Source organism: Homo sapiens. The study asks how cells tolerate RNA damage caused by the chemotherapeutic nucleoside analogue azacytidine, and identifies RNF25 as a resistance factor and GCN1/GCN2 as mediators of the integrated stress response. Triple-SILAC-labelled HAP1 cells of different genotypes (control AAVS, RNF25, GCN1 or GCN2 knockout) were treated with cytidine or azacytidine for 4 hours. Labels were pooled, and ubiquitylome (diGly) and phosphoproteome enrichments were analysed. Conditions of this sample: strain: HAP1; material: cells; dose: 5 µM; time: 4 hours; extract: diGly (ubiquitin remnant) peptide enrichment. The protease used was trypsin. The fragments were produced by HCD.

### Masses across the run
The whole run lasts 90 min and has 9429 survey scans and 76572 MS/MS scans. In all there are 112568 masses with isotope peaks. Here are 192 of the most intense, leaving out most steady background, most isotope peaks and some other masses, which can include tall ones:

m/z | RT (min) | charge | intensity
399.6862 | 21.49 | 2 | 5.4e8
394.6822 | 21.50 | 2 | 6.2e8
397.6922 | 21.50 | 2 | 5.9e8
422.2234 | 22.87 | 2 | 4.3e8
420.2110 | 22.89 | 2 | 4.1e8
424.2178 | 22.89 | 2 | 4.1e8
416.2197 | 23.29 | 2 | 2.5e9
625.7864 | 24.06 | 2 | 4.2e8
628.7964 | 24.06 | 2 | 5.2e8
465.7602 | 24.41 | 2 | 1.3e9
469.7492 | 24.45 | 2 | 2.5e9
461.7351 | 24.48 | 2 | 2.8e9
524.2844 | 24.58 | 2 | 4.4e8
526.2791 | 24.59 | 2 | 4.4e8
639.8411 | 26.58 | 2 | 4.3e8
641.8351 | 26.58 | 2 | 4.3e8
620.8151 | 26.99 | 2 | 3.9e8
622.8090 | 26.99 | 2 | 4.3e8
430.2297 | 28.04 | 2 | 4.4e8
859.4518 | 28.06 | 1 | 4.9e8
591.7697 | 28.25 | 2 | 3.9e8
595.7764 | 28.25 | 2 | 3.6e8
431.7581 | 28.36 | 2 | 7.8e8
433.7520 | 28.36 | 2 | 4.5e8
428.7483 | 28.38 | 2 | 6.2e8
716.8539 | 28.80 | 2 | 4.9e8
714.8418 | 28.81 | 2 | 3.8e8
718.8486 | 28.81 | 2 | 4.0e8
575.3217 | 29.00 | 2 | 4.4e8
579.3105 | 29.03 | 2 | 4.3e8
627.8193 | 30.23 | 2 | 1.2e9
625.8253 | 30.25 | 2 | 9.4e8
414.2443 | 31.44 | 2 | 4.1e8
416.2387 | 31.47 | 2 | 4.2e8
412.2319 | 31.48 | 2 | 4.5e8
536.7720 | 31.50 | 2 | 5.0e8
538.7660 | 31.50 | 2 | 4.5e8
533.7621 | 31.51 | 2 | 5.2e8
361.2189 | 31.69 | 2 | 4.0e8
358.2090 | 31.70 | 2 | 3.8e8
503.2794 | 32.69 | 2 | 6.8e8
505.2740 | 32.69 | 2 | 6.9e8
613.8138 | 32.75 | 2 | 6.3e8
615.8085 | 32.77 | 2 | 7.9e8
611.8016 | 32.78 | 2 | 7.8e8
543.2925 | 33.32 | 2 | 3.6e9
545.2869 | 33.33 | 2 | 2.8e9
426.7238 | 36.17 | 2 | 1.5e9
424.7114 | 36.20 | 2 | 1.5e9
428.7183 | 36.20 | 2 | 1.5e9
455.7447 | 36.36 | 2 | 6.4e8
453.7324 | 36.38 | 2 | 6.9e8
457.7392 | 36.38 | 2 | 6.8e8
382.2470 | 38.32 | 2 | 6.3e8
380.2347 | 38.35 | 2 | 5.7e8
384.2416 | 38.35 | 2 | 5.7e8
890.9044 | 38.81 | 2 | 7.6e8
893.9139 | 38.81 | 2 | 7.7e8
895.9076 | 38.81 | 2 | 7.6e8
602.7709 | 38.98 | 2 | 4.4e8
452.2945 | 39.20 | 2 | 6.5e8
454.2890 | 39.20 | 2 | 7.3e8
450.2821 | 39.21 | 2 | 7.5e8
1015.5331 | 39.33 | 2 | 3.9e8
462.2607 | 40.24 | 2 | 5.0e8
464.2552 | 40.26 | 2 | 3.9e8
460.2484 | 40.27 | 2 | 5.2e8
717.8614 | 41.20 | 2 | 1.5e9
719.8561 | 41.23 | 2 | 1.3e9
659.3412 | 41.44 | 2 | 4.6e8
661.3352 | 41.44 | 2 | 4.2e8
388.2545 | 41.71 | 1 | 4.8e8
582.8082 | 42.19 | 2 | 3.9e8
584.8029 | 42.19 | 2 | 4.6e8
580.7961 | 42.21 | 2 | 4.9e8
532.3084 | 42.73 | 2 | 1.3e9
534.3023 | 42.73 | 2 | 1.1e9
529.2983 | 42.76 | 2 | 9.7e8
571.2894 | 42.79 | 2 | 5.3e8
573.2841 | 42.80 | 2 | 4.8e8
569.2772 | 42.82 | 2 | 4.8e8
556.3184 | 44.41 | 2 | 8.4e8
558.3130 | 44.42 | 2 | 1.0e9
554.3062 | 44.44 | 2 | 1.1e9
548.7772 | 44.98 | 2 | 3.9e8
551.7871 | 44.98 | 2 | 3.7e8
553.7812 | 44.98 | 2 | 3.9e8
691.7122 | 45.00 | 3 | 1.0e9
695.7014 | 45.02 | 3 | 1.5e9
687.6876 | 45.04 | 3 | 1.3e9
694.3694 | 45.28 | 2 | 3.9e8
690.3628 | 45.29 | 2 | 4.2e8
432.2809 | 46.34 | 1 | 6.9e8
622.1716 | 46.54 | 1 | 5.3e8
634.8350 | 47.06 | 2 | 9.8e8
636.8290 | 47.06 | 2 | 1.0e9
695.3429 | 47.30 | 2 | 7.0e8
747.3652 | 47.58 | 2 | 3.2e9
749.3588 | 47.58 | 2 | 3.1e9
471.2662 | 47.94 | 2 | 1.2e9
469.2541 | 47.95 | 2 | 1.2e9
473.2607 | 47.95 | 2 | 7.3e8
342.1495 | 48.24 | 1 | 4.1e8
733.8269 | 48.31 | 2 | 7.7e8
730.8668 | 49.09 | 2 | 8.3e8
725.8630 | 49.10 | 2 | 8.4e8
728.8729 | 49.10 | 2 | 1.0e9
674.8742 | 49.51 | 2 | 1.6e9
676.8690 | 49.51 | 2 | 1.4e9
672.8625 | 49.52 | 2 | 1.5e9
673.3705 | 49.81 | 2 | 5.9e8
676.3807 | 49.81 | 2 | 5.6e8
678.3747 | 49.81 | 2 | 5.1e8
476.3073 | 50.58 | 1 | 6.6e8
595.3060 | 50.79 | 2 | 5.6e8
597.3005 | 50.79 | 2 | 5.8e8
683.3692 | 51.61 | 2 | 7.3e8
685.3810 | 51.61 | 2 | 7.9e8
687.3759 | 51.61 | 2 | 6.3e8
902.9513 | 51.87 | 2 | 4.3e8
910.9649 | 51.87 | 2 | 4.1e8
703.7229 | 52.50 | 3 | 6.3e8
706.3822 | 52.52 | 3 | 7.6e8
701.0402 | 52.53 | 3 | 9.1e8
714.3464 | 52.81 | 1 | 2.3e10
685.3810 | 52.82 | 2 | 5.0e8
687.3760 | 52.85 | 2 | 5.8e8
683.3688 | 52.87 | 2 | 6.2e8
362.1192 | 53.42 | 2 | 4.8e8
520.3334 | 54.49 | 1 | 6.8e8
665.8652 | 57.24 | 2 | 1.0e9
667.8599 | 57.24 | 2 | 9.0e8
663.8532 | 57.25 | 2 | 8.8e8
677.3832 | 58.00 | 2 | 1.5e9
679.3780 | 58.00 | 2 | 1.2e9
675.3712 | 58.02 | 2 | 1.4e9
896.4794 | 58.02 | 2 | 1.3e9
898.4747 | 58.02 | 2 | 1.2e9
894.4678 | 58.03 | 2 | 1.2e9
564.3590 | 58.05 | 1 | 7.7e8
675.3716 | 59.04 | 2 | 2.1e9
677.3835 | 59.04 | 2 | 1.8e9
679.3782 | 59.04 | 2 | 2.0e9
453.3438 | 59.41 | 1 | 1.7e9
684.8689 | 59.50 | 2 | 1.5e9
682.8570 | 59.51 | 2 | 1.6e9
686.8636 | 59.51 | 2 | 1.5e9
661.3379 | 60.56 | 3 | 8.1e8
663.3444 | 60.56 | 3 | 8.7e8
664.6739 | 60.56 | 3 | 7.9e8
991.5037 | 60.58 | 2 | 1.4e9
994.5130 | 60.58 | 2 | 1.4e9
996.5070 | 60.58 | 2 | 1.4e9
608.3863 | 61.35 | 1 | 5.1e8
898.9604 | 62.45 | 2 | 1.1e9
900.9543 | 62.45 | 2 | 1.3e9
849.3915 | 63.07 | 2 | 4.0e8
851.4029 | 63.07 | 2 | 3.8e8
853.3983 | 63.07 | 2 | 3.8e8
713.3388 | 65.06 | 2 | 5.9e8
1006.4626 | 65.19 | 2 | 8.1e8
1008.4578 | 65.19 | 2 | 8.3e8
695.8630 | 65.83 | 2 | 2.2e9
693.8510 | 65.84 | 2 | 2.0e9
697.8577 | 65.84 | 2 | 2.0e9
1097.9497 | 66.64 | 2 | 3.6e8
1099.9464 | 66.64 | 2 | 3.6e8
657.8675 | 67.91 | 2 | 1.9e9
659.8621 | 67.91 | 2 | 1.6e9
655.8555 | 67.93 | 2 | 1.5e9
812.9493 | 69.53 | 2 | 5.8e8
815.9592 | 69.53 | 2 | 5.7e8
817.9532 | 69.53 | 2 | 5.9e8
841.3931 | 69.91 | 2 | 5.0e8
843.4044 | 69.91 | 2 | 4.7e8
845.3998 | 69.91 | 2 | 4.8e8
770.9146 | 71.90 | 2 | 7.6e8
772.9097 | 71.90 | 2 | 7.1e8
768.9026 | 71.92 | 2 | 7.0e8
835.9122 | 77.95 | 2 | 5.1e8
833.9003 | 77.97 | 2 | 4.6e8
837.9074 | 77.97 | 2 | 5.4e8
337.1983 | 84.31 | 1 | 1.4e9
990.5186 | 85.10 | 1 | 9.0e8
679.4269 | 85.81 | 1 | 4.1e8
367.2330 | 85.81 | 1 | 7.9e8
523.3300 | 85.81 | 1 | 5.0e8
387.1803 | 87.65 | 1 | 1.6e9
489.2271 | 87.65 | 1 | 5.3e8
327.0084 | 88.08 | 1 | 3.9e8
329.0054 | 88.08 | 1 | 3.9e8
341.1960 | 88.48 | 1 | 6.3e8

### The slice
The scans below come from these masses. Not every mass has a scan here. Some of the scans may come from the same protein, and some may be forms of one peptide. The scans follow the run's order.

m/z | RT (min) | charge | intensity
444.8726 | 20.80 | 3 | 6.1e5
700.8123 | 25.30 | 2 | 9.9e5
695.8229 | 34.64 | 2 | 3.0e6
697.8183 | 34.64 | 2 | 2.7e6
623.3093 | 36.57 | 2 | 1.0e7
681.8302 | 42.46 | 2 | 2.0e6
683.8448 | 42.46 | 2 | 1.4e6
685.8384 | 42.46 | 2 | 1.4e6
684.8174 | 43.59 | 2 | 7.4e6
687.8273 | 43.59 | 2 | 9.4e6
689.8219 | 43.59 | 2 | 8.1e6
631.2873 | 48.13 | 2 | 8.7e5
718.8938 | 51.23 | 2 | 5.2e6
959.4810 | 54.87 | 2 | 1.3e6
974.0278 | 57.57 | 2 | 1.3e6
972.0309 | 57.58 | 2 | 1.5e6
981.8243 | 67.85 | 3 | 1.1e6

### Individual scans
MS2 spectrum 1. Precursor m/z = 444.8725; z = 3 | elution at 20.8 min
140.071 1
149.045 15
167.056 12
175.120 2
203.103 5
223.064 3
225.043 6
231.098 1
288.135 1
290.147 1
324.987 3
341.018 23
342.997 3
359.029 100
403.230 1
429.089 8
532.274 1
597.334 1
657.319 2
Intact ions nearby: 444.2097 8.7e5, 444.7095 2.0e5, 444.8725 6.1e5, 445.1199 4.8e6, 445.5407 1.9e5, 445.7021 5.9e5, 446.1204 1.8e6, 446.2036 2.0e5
Fragment matches: 175.120 [y1], 290.147 [y2], 403.230 [y3], 532.274 [y4]
Putative peptide: DGK(+114.04)EGAEEIDR
Confidence: 85%

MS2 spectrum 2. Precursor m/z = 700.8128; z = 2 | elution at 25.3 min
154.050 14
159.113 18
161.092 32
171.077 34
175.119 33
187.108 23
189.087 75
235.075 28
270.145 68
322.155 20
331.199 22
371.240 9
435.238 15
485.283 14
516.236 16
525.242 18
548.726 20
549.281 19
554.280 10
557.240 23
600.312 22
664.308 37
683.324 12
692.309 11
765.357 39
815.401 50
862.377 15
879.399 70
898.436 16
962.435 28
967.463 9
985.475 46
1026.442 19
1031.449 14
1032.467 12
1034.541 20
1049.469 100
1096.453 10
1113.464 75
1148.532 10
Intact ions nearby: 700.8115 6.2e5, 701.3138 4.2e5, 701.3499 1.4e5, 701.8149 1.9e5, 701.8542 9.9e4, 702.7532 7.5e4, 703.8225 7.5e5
Fragment matches: 175.119 [y1], 322.155 [y2], 435.238 [y3], 549.281 [y4], 664.308 [y5], 765.357 [y6], 879.399 [y7], 1026.442 [y8], 1113.464 [y9], 557.240 [y9++], 189.087 [b2], 371.240 [y3-CH4SO], 485.283 [y4-CH4SO], 600.312 [y5-CH4SO], 815.401 [y7-CH4SO], 862.377 [y7-NH3], 962.435 [y8-CH4SO], 1049.469 [y9-CH4SO], 525.242 [y9-CH4SO++], 548.726 [y9-NH3++], 1148.532 [y10-CH4SO], 171.077 [b2-H2O], 270.145 [b3-H2O], 161.092 [a2], 159.113 [int SV-CO], 187.108 [int SV], 235.075 [int SM(+15.99)]
Putative peptide: TSVSM(+15.99)NTDNLM(+15.99)R
Confidence: 99%

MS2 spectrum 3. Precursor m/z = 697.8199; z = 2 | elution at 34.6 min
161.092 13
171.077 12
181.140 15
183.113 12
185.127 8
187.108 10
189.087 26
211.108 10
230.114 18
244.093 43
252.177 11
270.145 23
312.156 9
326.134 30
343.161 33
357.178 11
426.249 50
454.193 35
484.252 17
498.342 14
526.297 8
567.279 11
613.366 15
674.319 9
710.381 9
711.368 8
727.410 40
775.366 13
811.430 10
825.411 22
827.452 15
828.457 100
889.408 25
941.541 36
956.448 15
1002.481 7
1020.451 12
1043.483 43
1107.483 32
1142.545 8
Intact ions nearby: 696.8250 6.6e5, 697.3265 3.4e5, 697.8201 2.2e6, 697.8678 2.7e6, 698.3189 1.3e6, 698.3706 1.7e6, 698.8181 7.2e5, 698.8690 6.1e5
Compared with scan 2, this peptide measures about 5.99 Da lighter. The peaks in common include that scan's b2. Moved by the same mass: scan 2's y8 to 1020.451, y9 to 1107.483.
Fragment matches: 185.127 [y1], 674.319 [y5], 775.366 [y6], 889.408 [y7], 1020.451 [y8], 1107.483 [y9], 189.087 [b2], 711.368 [y6-CH4SO], 825.411 [y7-CH4SO], 956.448 [y8-CH4SO], 1043.483 [y9-CH4SO], 1142.545 [y10-CH4SO], 171.077 [b2-H2O], 270.145 [b3-H2O], 357.178 [b4-H2O], 161.092 [a2], 343.161 [int DNL]
Putative peptide: TSVSMNTDNLM(+15.99)R(+10.01)
Confidence: 99%

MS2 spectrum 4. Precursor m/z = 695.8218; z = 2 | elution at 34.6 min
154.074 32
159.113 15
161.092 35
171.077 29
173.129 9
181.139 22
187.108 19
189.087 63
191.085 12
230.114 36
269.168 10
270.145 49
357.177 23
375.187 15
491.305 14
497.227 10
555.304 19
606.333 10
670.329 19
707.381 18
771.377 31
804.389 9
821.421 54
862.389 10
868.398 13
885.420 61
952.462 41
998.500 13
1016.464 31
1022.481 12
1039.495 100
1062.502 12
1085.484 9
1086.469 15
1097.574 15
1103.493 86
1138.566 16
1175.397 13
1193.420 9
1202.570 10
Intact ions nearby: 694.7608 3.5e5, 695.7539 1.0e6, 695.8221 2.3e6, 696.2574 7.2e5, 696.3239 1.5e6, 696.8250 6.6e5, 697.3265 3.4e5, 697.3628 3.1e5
Relative to scan 2, this peptide measures about 9.98 Da lighter. Shared peaks include scan 2's b2. Shifted by that mass: that scan's y8 to 1016.464, y9 to 1103.493.
Fragment matches: 181.139 [y1], 555.304 [y4], 670.329 [y5], 771.377 [y6], 885.420 [y7], 1016.464 [y8], 1103.493 [y9], 1202.570 [y10], 189.087 [b2], 375.187 [b4], 491.305 [y4-CH4SO], 606.333 [y5-CH4SO], 707.381 [y6-CH4SO], 821.421 [y7-CH4SO], 868.398 [y7-NH3], 952.462 [y8-CH4SO], 1039.495 [y9-CH4SO], 1085.484 [y9-H2O], 1086.469 [y9-NH3], 1138.566 [y10-CH4SO], 171.077 [b2-H2O], 270.145 [b3-H2O], 357.177 [b4-H2O], 161.092 [a2], 159.113 [int SV-CO], 187.108 [int SV]
Putative peptide: TSVSMNTDNLM(+15.99)R(+6.02)
Confidence: 99%

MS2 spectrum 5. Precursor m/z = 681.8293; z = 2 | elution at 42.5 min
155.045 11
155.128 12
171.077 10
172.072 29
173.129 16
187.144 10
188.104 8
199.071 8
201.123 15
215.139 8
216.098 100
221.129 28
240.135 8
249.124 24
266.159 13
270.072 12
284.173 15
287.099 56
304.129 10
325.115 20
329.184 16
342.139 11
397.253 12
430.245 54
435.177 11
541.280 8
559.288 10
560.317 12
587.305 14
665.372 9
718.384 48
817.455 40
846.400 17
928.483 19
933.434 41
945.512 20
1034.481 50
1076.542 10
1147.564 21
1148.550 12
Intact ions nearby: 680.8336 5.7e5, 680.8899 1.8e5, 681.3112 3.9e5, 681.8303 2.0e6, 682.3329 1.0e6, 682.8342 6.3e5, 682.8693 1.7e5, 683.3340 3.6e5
Fragment matches: 430.245 [y3], 559.288 [y4], 846.400 [y7], 1034.481 [y9], 1147.564 [y10], 216.098 [b2], 329.184 [b3], 541.280 [y4-H2O], 199.071 [b2-NH3], 188.104 [a2]
Putative peptide: TNLTSSAEEPWK
Confidence: 90%

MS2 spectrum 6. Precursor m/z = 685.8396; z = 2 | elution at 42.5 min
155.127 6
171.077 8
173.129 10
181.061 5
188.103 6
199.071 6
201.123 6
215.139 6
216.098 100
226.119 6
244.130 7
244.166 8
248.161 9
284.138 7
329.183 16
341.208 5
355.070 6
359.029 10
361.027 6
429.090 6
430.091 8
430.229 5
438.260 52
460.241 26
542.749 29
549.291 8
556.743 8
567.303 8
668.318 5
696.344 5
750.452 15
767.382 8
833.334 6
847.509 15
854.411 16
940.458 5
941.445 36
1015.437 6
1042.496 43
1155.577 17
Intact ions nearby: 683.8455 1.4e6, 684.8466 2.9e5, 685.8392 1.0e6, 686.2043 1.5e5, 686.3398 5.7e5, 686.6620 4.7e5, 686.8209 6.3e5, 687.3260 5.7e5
Compared with scan 5, this peptide measures about 8.02 Da heavier. Shared peaks include that scan's b2 and b3. Moved by the same mass: scan 5's y3 to 438.260, y4 to 567.303, y7 to 854.411, y9 to 1042.496, y10 to 1155.577.
Fragment matches: 155.127 [y1], 341.208 [y2], 438.260 [y3], 567.303 [y4], 696.344 [y5], 767.382 [y6], 854.411 [y7], 941.445 [y8], 1042.496 [y9], 1155.577 [y10], 216.098 [b2], 329.183 [b3], 430.229 [b4], 549.291 [y4-H2O], 199.071 [b2-NH3], 188.103 [a2], 215.139 [int LT], 284.138 [int PW]
Putative peptide: TNLTSSAEEPWK(+8.01)
Confidence: 99%

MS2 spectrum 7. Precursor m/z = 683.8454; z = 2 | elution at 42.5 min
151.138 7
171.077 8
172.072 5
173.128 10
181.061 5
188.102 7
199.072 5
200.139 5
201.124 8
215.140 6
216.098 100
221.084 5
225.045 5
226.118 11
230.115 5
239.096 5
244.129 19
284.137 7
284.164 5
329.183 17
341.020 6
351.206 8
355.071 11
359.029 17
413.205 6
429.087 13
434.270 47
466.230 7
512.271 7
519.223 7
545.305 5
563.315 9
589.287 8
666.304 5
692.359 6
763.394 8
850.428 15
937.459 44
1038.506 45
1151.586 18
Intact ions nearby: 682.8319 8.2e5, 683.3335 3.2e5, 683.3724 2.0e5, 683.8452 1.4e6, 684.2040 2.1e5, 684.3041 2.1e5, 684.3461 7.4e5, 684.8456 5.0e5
Against scan 5, the neutral mass is about 4.03 Da heavier. The peaks in common include that scan's b2 and b3. Shifted by that mass: that scan's y3 to 434.270, y4 to 563.315, y7 to 850.428, y9 to 1038.506, y10 to 1151.586.
Fragment matches: 151.138 [y1], 434.270 [y3], 563.315 [y4], 692.359 [y5], 763.394 [y6], 850.428 [y7], 937.459 [y8], 1038.506 [y9], 1151.586 [y10], 216.098 [b2], 329.183 [b3], 545.305 [y4-H2O], 199.072 [b2-NH3], 413.205 [b4-NH3], 188.102 [a2], 215.140 [int LT], 284.137 [int PW]
Putative peptide: TNLTSSAEEPWK(+4.03)
Confidence: 99%

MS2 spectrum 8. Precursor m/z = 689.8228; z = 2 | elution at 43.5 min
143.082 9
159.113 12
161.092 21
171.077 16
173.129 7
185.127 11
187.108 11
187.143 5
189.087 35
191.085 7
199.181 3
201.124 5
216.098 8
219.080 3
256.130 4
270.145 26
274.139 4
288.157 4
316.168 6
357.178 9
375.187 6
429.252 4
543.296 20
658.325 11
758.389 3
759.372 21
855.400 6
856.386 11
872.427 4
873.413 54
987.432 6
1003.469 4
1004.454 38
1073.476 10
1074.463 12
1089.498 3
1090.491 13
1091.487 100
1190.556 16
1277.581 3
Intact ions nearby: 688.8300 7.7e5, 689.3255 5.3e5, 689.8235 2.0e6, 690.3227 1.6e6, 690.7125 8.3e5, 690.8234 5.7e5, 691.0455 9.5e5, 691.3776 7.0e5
Compared with scan 3, the neutral mass is about 15.99 Da lighter. Recurring here: scan 3's b2 and y1. Shifted by that mass: that scan's y5 to 658.325, y6 to 759.372, y7 to 873.413, y8 to 1004.454, y9 to 1091.487.
Fragment matches: 185.127 [y1], 316.168 [y2], 429.252 [y3], 543.296 [y4], 658.325 [y5], 759.372 [y6], 873.413 [y7], 1004.454 [y8], 1091.487 [y9], 1190.556 [y10], 1277.581 [y11], 189.087 [b2], 288.157 [b3], 375.187 [b4], 855.400 [y7-H2O], 856.386 [y7-NH3], 987.432 [y8-NH3], 1073.476 [y9-H2O], 1074.463 [y9-NH3], 171.077 [b2-H2O], 270.145 [b3-H2O], 357.178 [b4-H2O], 161.092 [a2], 159.113 [int SV-CO], 187.108 [int SV], 191.085 [int SM-CO], 216.098 [int NT], 219.080 [int SM], 256.130 [int SVS-H2O], 274.139 [int SVS]
Putative peptide: TSVSMNTDNLMR(+10.01)
Confidence: 99%

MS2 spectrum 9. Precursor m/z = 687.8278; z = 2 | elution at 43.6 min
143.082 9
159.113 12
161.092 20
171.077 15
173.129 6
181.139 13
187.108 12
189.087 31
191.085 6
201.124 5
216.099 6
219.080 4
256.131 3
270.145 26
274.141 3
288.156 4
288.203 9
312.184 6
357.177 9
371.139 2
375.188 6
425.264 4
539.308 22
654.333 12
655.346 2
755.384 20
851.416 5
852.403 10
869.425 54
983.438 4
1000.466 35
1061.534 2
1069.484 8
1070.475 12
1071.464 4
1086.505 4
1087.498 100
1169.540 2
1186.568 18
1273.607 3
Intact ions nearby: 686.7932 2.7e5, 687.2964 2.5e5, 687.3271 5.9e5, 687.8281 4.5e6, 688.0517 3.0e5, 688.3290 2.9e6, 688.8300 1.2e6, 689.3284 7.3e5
Relative to scan 4, the neutral mass is about 15.99 Da lighter. Recurring here: scan 4's b2, b4 and y1. Moved by the same mass: that scan's y4 to 539.308, y5 to 654.333, y6 to 755.384, y7 to 869.425, y8 to 1000.466.
Fragment matches: 181.139 [y1], 312.184 [y2], 425.264 [y3], 539.308 [y4], 654.333 [y5], 755.384 [y6], 869.425 [y7], 1000.466 [y8], 1087.498 [y9], 1186.568 [y10], 1273.607 [y11], 189.087 [b2], 288.156 [b3], 375.188 [b4], 851.416 [y7-H2O], 852.403 [y7-NH3], 983.438 [y8-NH3], 1069.484 [y9-H2O], 1070.475 [y9-NH3], 1169.540 [y10-NH3], 171.077 [b2-H2O], 270.145 [b3-H2O], 357.177 [b4-H2O], 161.092 [a2], 159.113 [int SV-CO], 187.108 [int SV], 191.085 [int SM-CO], 216.099 [int NT], 219.080 [int SM], 256.131 [int SVS-H2O], 274.141 [int SVS]
Putative peptide: TSVSMNTDNLMR(+6.02)
Confidence: 99%

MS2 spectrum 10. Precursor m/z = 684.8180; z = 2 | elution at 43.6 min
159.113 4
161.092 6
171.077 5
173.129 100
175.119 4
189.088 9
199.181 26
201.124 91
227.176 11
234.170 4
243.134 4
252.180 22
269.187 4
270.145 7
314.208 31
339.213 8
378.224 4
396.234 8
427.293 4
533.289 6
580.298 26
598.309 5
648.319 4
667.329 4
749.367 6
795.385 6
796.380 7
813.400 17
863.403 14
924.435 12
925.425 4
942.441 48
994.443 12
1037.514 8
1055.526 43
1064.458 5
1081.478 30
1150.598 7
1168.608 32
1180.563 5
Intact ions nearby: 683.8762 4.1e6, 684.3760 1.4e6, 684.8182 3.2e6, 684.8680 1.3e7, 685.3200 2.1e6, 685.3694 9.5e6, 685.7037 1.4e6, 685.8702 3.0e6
Compared with scan 9, the neutral mass is about 6.02 Da lighter. Recurring here: scan 9's b2. Moved by the same mass: that scan's y1 to 175.119, y4 to 533.289, y5 to 648.319, y6 to 749.367, y7 to 863.403.
Fragment matches: 175.119 [y1], 533.289 [y4], 648.319 [y5], 749.367 [y6], 863.403 [y7], 994.443 [y8], 1081.478 [y9], 1180.563 [y10], 189.088 [b2], 1064.458 [y9-NH3], 171.077 [b2-H2O], 270.145 [b3-H2O], 161.092 [a2]
Putative peptide: TSVSMNTDNLMR
Confidence: 99%

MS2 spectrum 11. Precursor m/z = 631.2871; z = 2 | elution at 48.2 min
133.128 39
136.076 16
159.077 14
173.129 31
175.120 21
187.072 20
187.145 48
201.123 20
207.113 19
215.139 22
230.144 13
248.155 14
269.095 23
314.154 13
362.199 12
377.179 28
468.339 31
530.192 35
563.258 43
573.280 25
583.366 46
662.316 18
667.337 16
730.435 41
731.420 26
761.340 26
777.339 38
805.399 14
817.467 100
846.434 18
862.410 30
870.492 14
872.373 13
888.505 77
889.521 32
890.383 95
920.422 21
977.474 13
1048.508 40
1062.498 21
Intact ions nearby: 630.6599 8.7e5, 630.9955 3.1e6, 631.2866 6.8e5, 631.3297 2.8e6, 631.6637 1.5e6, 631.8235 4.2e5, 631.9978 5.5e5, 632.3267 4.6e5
Fragment matches: 175.120 [y1], 377.179 [y3], 563.258 [y4], 805.399 [y5], 920.422 [y6], 314.154 [a2]
Putative peptide: C[+125.0477]IDK[+114.0429]WSDR
Confidence: 90%

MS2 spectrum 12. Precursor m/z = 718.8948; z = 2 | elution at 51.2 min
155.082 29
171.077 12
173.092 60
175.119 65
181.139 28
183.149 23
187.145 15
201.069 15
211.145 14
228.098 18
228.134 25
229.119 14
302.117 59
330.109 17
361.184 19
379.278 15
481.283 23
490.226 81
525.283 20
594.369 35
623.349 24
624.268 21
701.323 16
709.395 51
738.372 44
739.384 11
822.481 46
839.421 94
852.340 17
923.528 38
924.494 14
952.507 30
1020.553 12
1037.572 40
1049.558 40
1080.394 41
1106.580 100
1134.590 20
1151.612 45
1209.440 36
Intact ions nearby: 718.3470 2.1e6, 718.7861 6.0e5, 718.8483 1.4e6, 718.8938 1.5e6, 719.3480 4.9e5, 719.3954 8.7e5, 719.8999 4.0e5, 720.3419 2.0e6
Fragment matches: 181.139 [y1], 481.283 [y4], 594.369 [y5], 709.395 [y6], 822.481 [y7], 923.528 [y8], 1037.572 [y9], 1151.612 [y10], 173.092 [b2], 1020.553 [y9-NH3], 1134.590 [y10-NH3], 155.082 [b2-H2O]
Putative peptide: TALNNTLDLSNVR(+6.02)
Confidence: 99%

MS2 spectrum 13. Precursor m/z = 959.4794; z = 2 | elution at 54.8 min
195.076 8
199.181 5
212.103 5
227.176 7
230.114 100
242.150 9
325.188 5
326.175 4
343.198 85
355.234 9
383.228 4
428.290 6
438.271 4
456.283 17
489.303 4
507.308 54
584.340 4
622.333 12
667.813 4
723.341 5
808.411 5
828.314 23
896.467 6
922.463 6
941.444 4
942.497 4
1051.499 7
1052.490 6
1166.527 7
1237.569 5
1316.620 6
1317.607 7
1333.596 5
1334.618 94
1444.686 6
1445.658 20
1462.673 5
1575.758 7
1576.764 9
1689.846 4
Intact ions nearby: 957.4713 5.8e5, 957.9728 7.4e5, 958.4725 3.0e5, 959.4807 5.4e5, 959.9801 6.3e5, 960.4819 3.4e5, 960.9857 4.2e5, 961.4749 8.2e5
Fragment matches: 507.308 [y5], 622.333 [y6], 808.411 [y7], 922.463 [y8], 1051.499 [y9], 1166.527 [y10], 1237.569 [y11], 1334.618 [y12], 667.813 [y12++], 1462.673 [y13], 1575.758 [y14], 230.114 [b2], 343.198 [b3], 456.283 [b4], 584.340 [b5], 489.303 [y5-H2O], 1445.658 [y13-NH3], 212.103 [b2-H2O], 325.188 [b3-H2O], 326.175 [b3-NH3], 438.271 [b4-H2O], 428.290 [a4], 199.181 [int LL-CO], 227.176 [int LL], 242.150 [int QL], 355.234 [int QLL], 1576.764 [y14 M+1]
Putative peptide: TQLLQPADENWDPTGTK(+4.03)
Confidence: 99%

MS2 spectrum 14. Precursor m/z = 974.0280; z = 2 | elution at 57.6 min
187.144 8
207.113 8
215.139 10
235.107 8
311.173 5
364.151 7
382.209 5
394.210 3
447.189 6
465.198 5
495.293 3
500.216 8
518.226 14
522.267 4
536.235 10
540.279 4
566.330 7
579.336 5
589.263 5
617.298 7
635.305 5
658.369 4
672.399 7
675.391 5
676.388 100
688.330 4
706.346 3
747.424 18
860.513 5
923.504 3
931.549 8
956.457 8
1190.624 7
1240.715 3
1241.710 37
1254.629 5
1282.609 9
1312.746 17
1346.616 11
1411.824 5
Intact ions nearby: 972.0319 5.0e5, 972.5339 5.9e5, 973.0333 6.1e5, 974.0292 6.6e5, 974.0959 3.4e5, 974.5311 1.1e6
Fragment matches: 579.336 [y5], 676.388 [y6], 747.424 [y7], 860.513 [y8], 931.549 [y9], 1241.710 [y12], 1312.746 [y13], 1411.824 [y14], 235.107 [b2], 364.151 [b3], 465.198 [b4], 536.235 [b5], 635.305 [b6], 706.346 [b7], 447.189 [b4-H2O], 518.226 [b5-H2O], 617.298 [b6-H2O], 688.330 [b7-H2O], 1254.629 [b13-NH3], 207.113 [a2], 311.173 [int PNV], 382.209 [int VAPN], 394.210 [int PPAQ], 495.293 [int PNVAL], 522.267 [int PPAQQ], 566.330 [int PNVALA]
Putative peptide: SFETAVAPNVALAPPAQQK(+8.01)
Confidence: 99%

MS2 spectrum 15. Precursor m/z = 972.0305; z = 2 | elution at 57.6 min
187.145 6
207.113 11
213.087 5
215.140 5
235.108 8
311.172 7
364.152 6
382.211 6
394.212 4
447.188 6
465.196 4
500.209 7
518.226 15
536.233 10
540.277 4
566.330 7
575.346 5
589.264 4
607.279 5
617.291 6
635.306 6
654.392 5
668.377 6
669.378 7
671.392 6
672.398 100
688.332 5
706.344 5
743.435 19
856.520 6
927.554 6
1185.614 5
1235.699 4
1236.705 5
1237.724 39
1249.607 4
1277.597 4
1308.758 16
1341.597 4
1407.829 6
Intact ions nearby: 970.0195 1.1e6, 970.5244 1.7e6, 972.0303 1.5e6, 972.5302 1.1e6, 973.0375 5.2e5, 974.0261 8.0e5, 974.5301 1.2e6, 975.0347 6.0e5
Against scan 14, this peptide measures about 4.00 Da lighter. The peaks in common include that scan's b2, b3, b4, b5, b6 and b7. Moved by the same mass: scan 14's y5 to 575.346, y6 to 672.398, y7 to 743.435, y8 to 856.520, y9 to 927.554.
Fragment matches: 575.346 [y5], 672.398 [y6], 743.435 [y7], 856.520 [y8], 927.554 [y9], 1237.724 [y12], 1308.758 [y13], 1407.829 [y14], 235.108 [b2], 364.152 [b3], 465.196 [b4], 536.233 [b5], 635.306 [b6], 706.344 [b7], 447.188 [b4-H2O], 518.226 [b5-H2O], 617.291 [b6-H2O], 688.332 [b7-H2O], 207.113 [a2], 311.172 [int PNV], 382.211 [int VAPN], 394.212 [int PPAQ], 566.330 [int PNVALA]
Putative peptide: SFETAVAPNVALAPPAQQK(+4.03)
Confidence: 99%

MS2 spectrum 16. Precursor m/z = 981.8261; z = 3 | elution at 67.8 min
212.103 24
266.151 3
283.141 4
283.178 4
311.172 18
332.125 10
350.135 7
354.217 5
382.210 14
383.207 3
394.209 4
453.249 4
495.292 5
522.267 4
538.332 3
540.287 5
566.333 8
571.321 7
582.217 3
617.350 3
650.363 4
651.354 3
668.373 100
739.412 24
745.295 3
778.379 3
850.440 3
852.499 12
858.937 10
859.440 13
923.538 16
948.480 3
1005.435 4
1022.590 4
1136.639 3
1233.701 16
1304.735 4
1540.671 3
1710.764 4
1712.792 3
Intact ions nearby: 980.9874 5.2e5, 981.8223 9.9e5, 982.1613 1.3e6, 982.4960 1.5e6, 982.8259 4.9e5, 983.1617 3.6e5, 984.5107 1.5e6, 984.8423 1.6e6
Fragment matches: 571.321 [y5], 668.373 [y6], 739.412 [y7], 852.499 [y8], 923.538 [y9], 1022.590 [y10], 1136.639 [y11], 1233.701 [y12], 617.350 [y12++], 1304.735 [y13], 350.135 [b3], 1005.435 [b7], 1540.671 [b12], 1710.764 [b14], 651.354 [y6-NH3], 332.125 [b3-H2O], 582.217 [b5-H2O], 745.295 [b6-H2O], 212.103 [int PN], 266.151 [int APP], 283.141 [int APN], 311.172 [int PNV], 382.210 [int VAPN], 394.209 [int PPAQ], 495.292 [int PNVAL], 522.267 [int PPAQQ], 566.333 [int PNVALA]
Putative peptide: DSFYSYK(+114.04)SFETAVAPNVALAPPAQQK
Confidence: 90%

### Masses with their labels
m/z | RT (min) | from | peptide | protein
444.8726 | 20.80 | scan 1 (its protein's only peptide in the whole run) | DGK(+114.04)EGAEEIDR | PRPF38B (rests on one peptide)
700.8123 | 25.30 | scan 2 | TSVSM(+15.99)NTDNLM(+15.99)R | POLR1B
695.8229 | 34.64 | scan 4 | TSVSMNTDNLM(+15.99)R(+6.02) | POLR1B
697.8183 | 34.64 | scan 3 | TSVSMNTDNLM(+15.99)R(+10.01) | POLR1B
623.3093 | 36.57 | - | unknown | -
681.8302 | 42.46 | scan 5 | TNLTSSAEEPWK | KDM6A
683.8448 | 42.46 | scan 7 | TNLTSSAEEPWK(+4.03) | KDM6A
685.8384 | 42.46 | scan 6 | TNLTSSAEEPWK(+8.01) | KDM6A
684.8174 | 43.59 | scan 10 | TSVSMNTDNLMR | POLR1B
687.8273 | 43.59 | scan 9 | TSVSMNTDNLMR(+6.02) | POLR1B
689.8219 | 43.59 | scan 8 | TSVSMNTDNLMR(+10.01) | POLR1B
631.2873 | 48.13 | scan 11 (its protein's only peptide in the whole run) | C[+125.0477]IDK[+114.0429]WSDR | RNF141 (rests on one peptide)
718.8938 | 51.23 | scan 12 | TALNNTLDLSNVR(+6.02) | WASHC5
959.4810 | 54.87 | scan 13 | TQLLQPADENWDPTGTK(+4.03) | KDM6A (or a close relative)
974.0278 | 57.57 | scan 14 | SFETAVAPNVALAPPAQQK(+8.01) | SKI
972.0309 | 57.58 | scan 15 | SFETAVAPNVALAPPAQQK(+4.03) | SKI
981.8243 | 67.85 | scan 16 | DSFYSYK(+114.04)SFETAVAPNVALAPPAQQK | SKI

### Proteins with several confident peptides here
- Scans 5, 6, 7 and 13: 2 peptides of Lysine-specific demethylase 6A (KDM6A, O15550). These scans cover residues 622-633 and 1002-1018 of its 1401 residues. 1 of the peptides could also come from a close relative.
- Scans 14, 15 and 16: 2 peptides of Ski oncogene (SKI, P12755). These scans cover residues 403-428 of its 728 residues.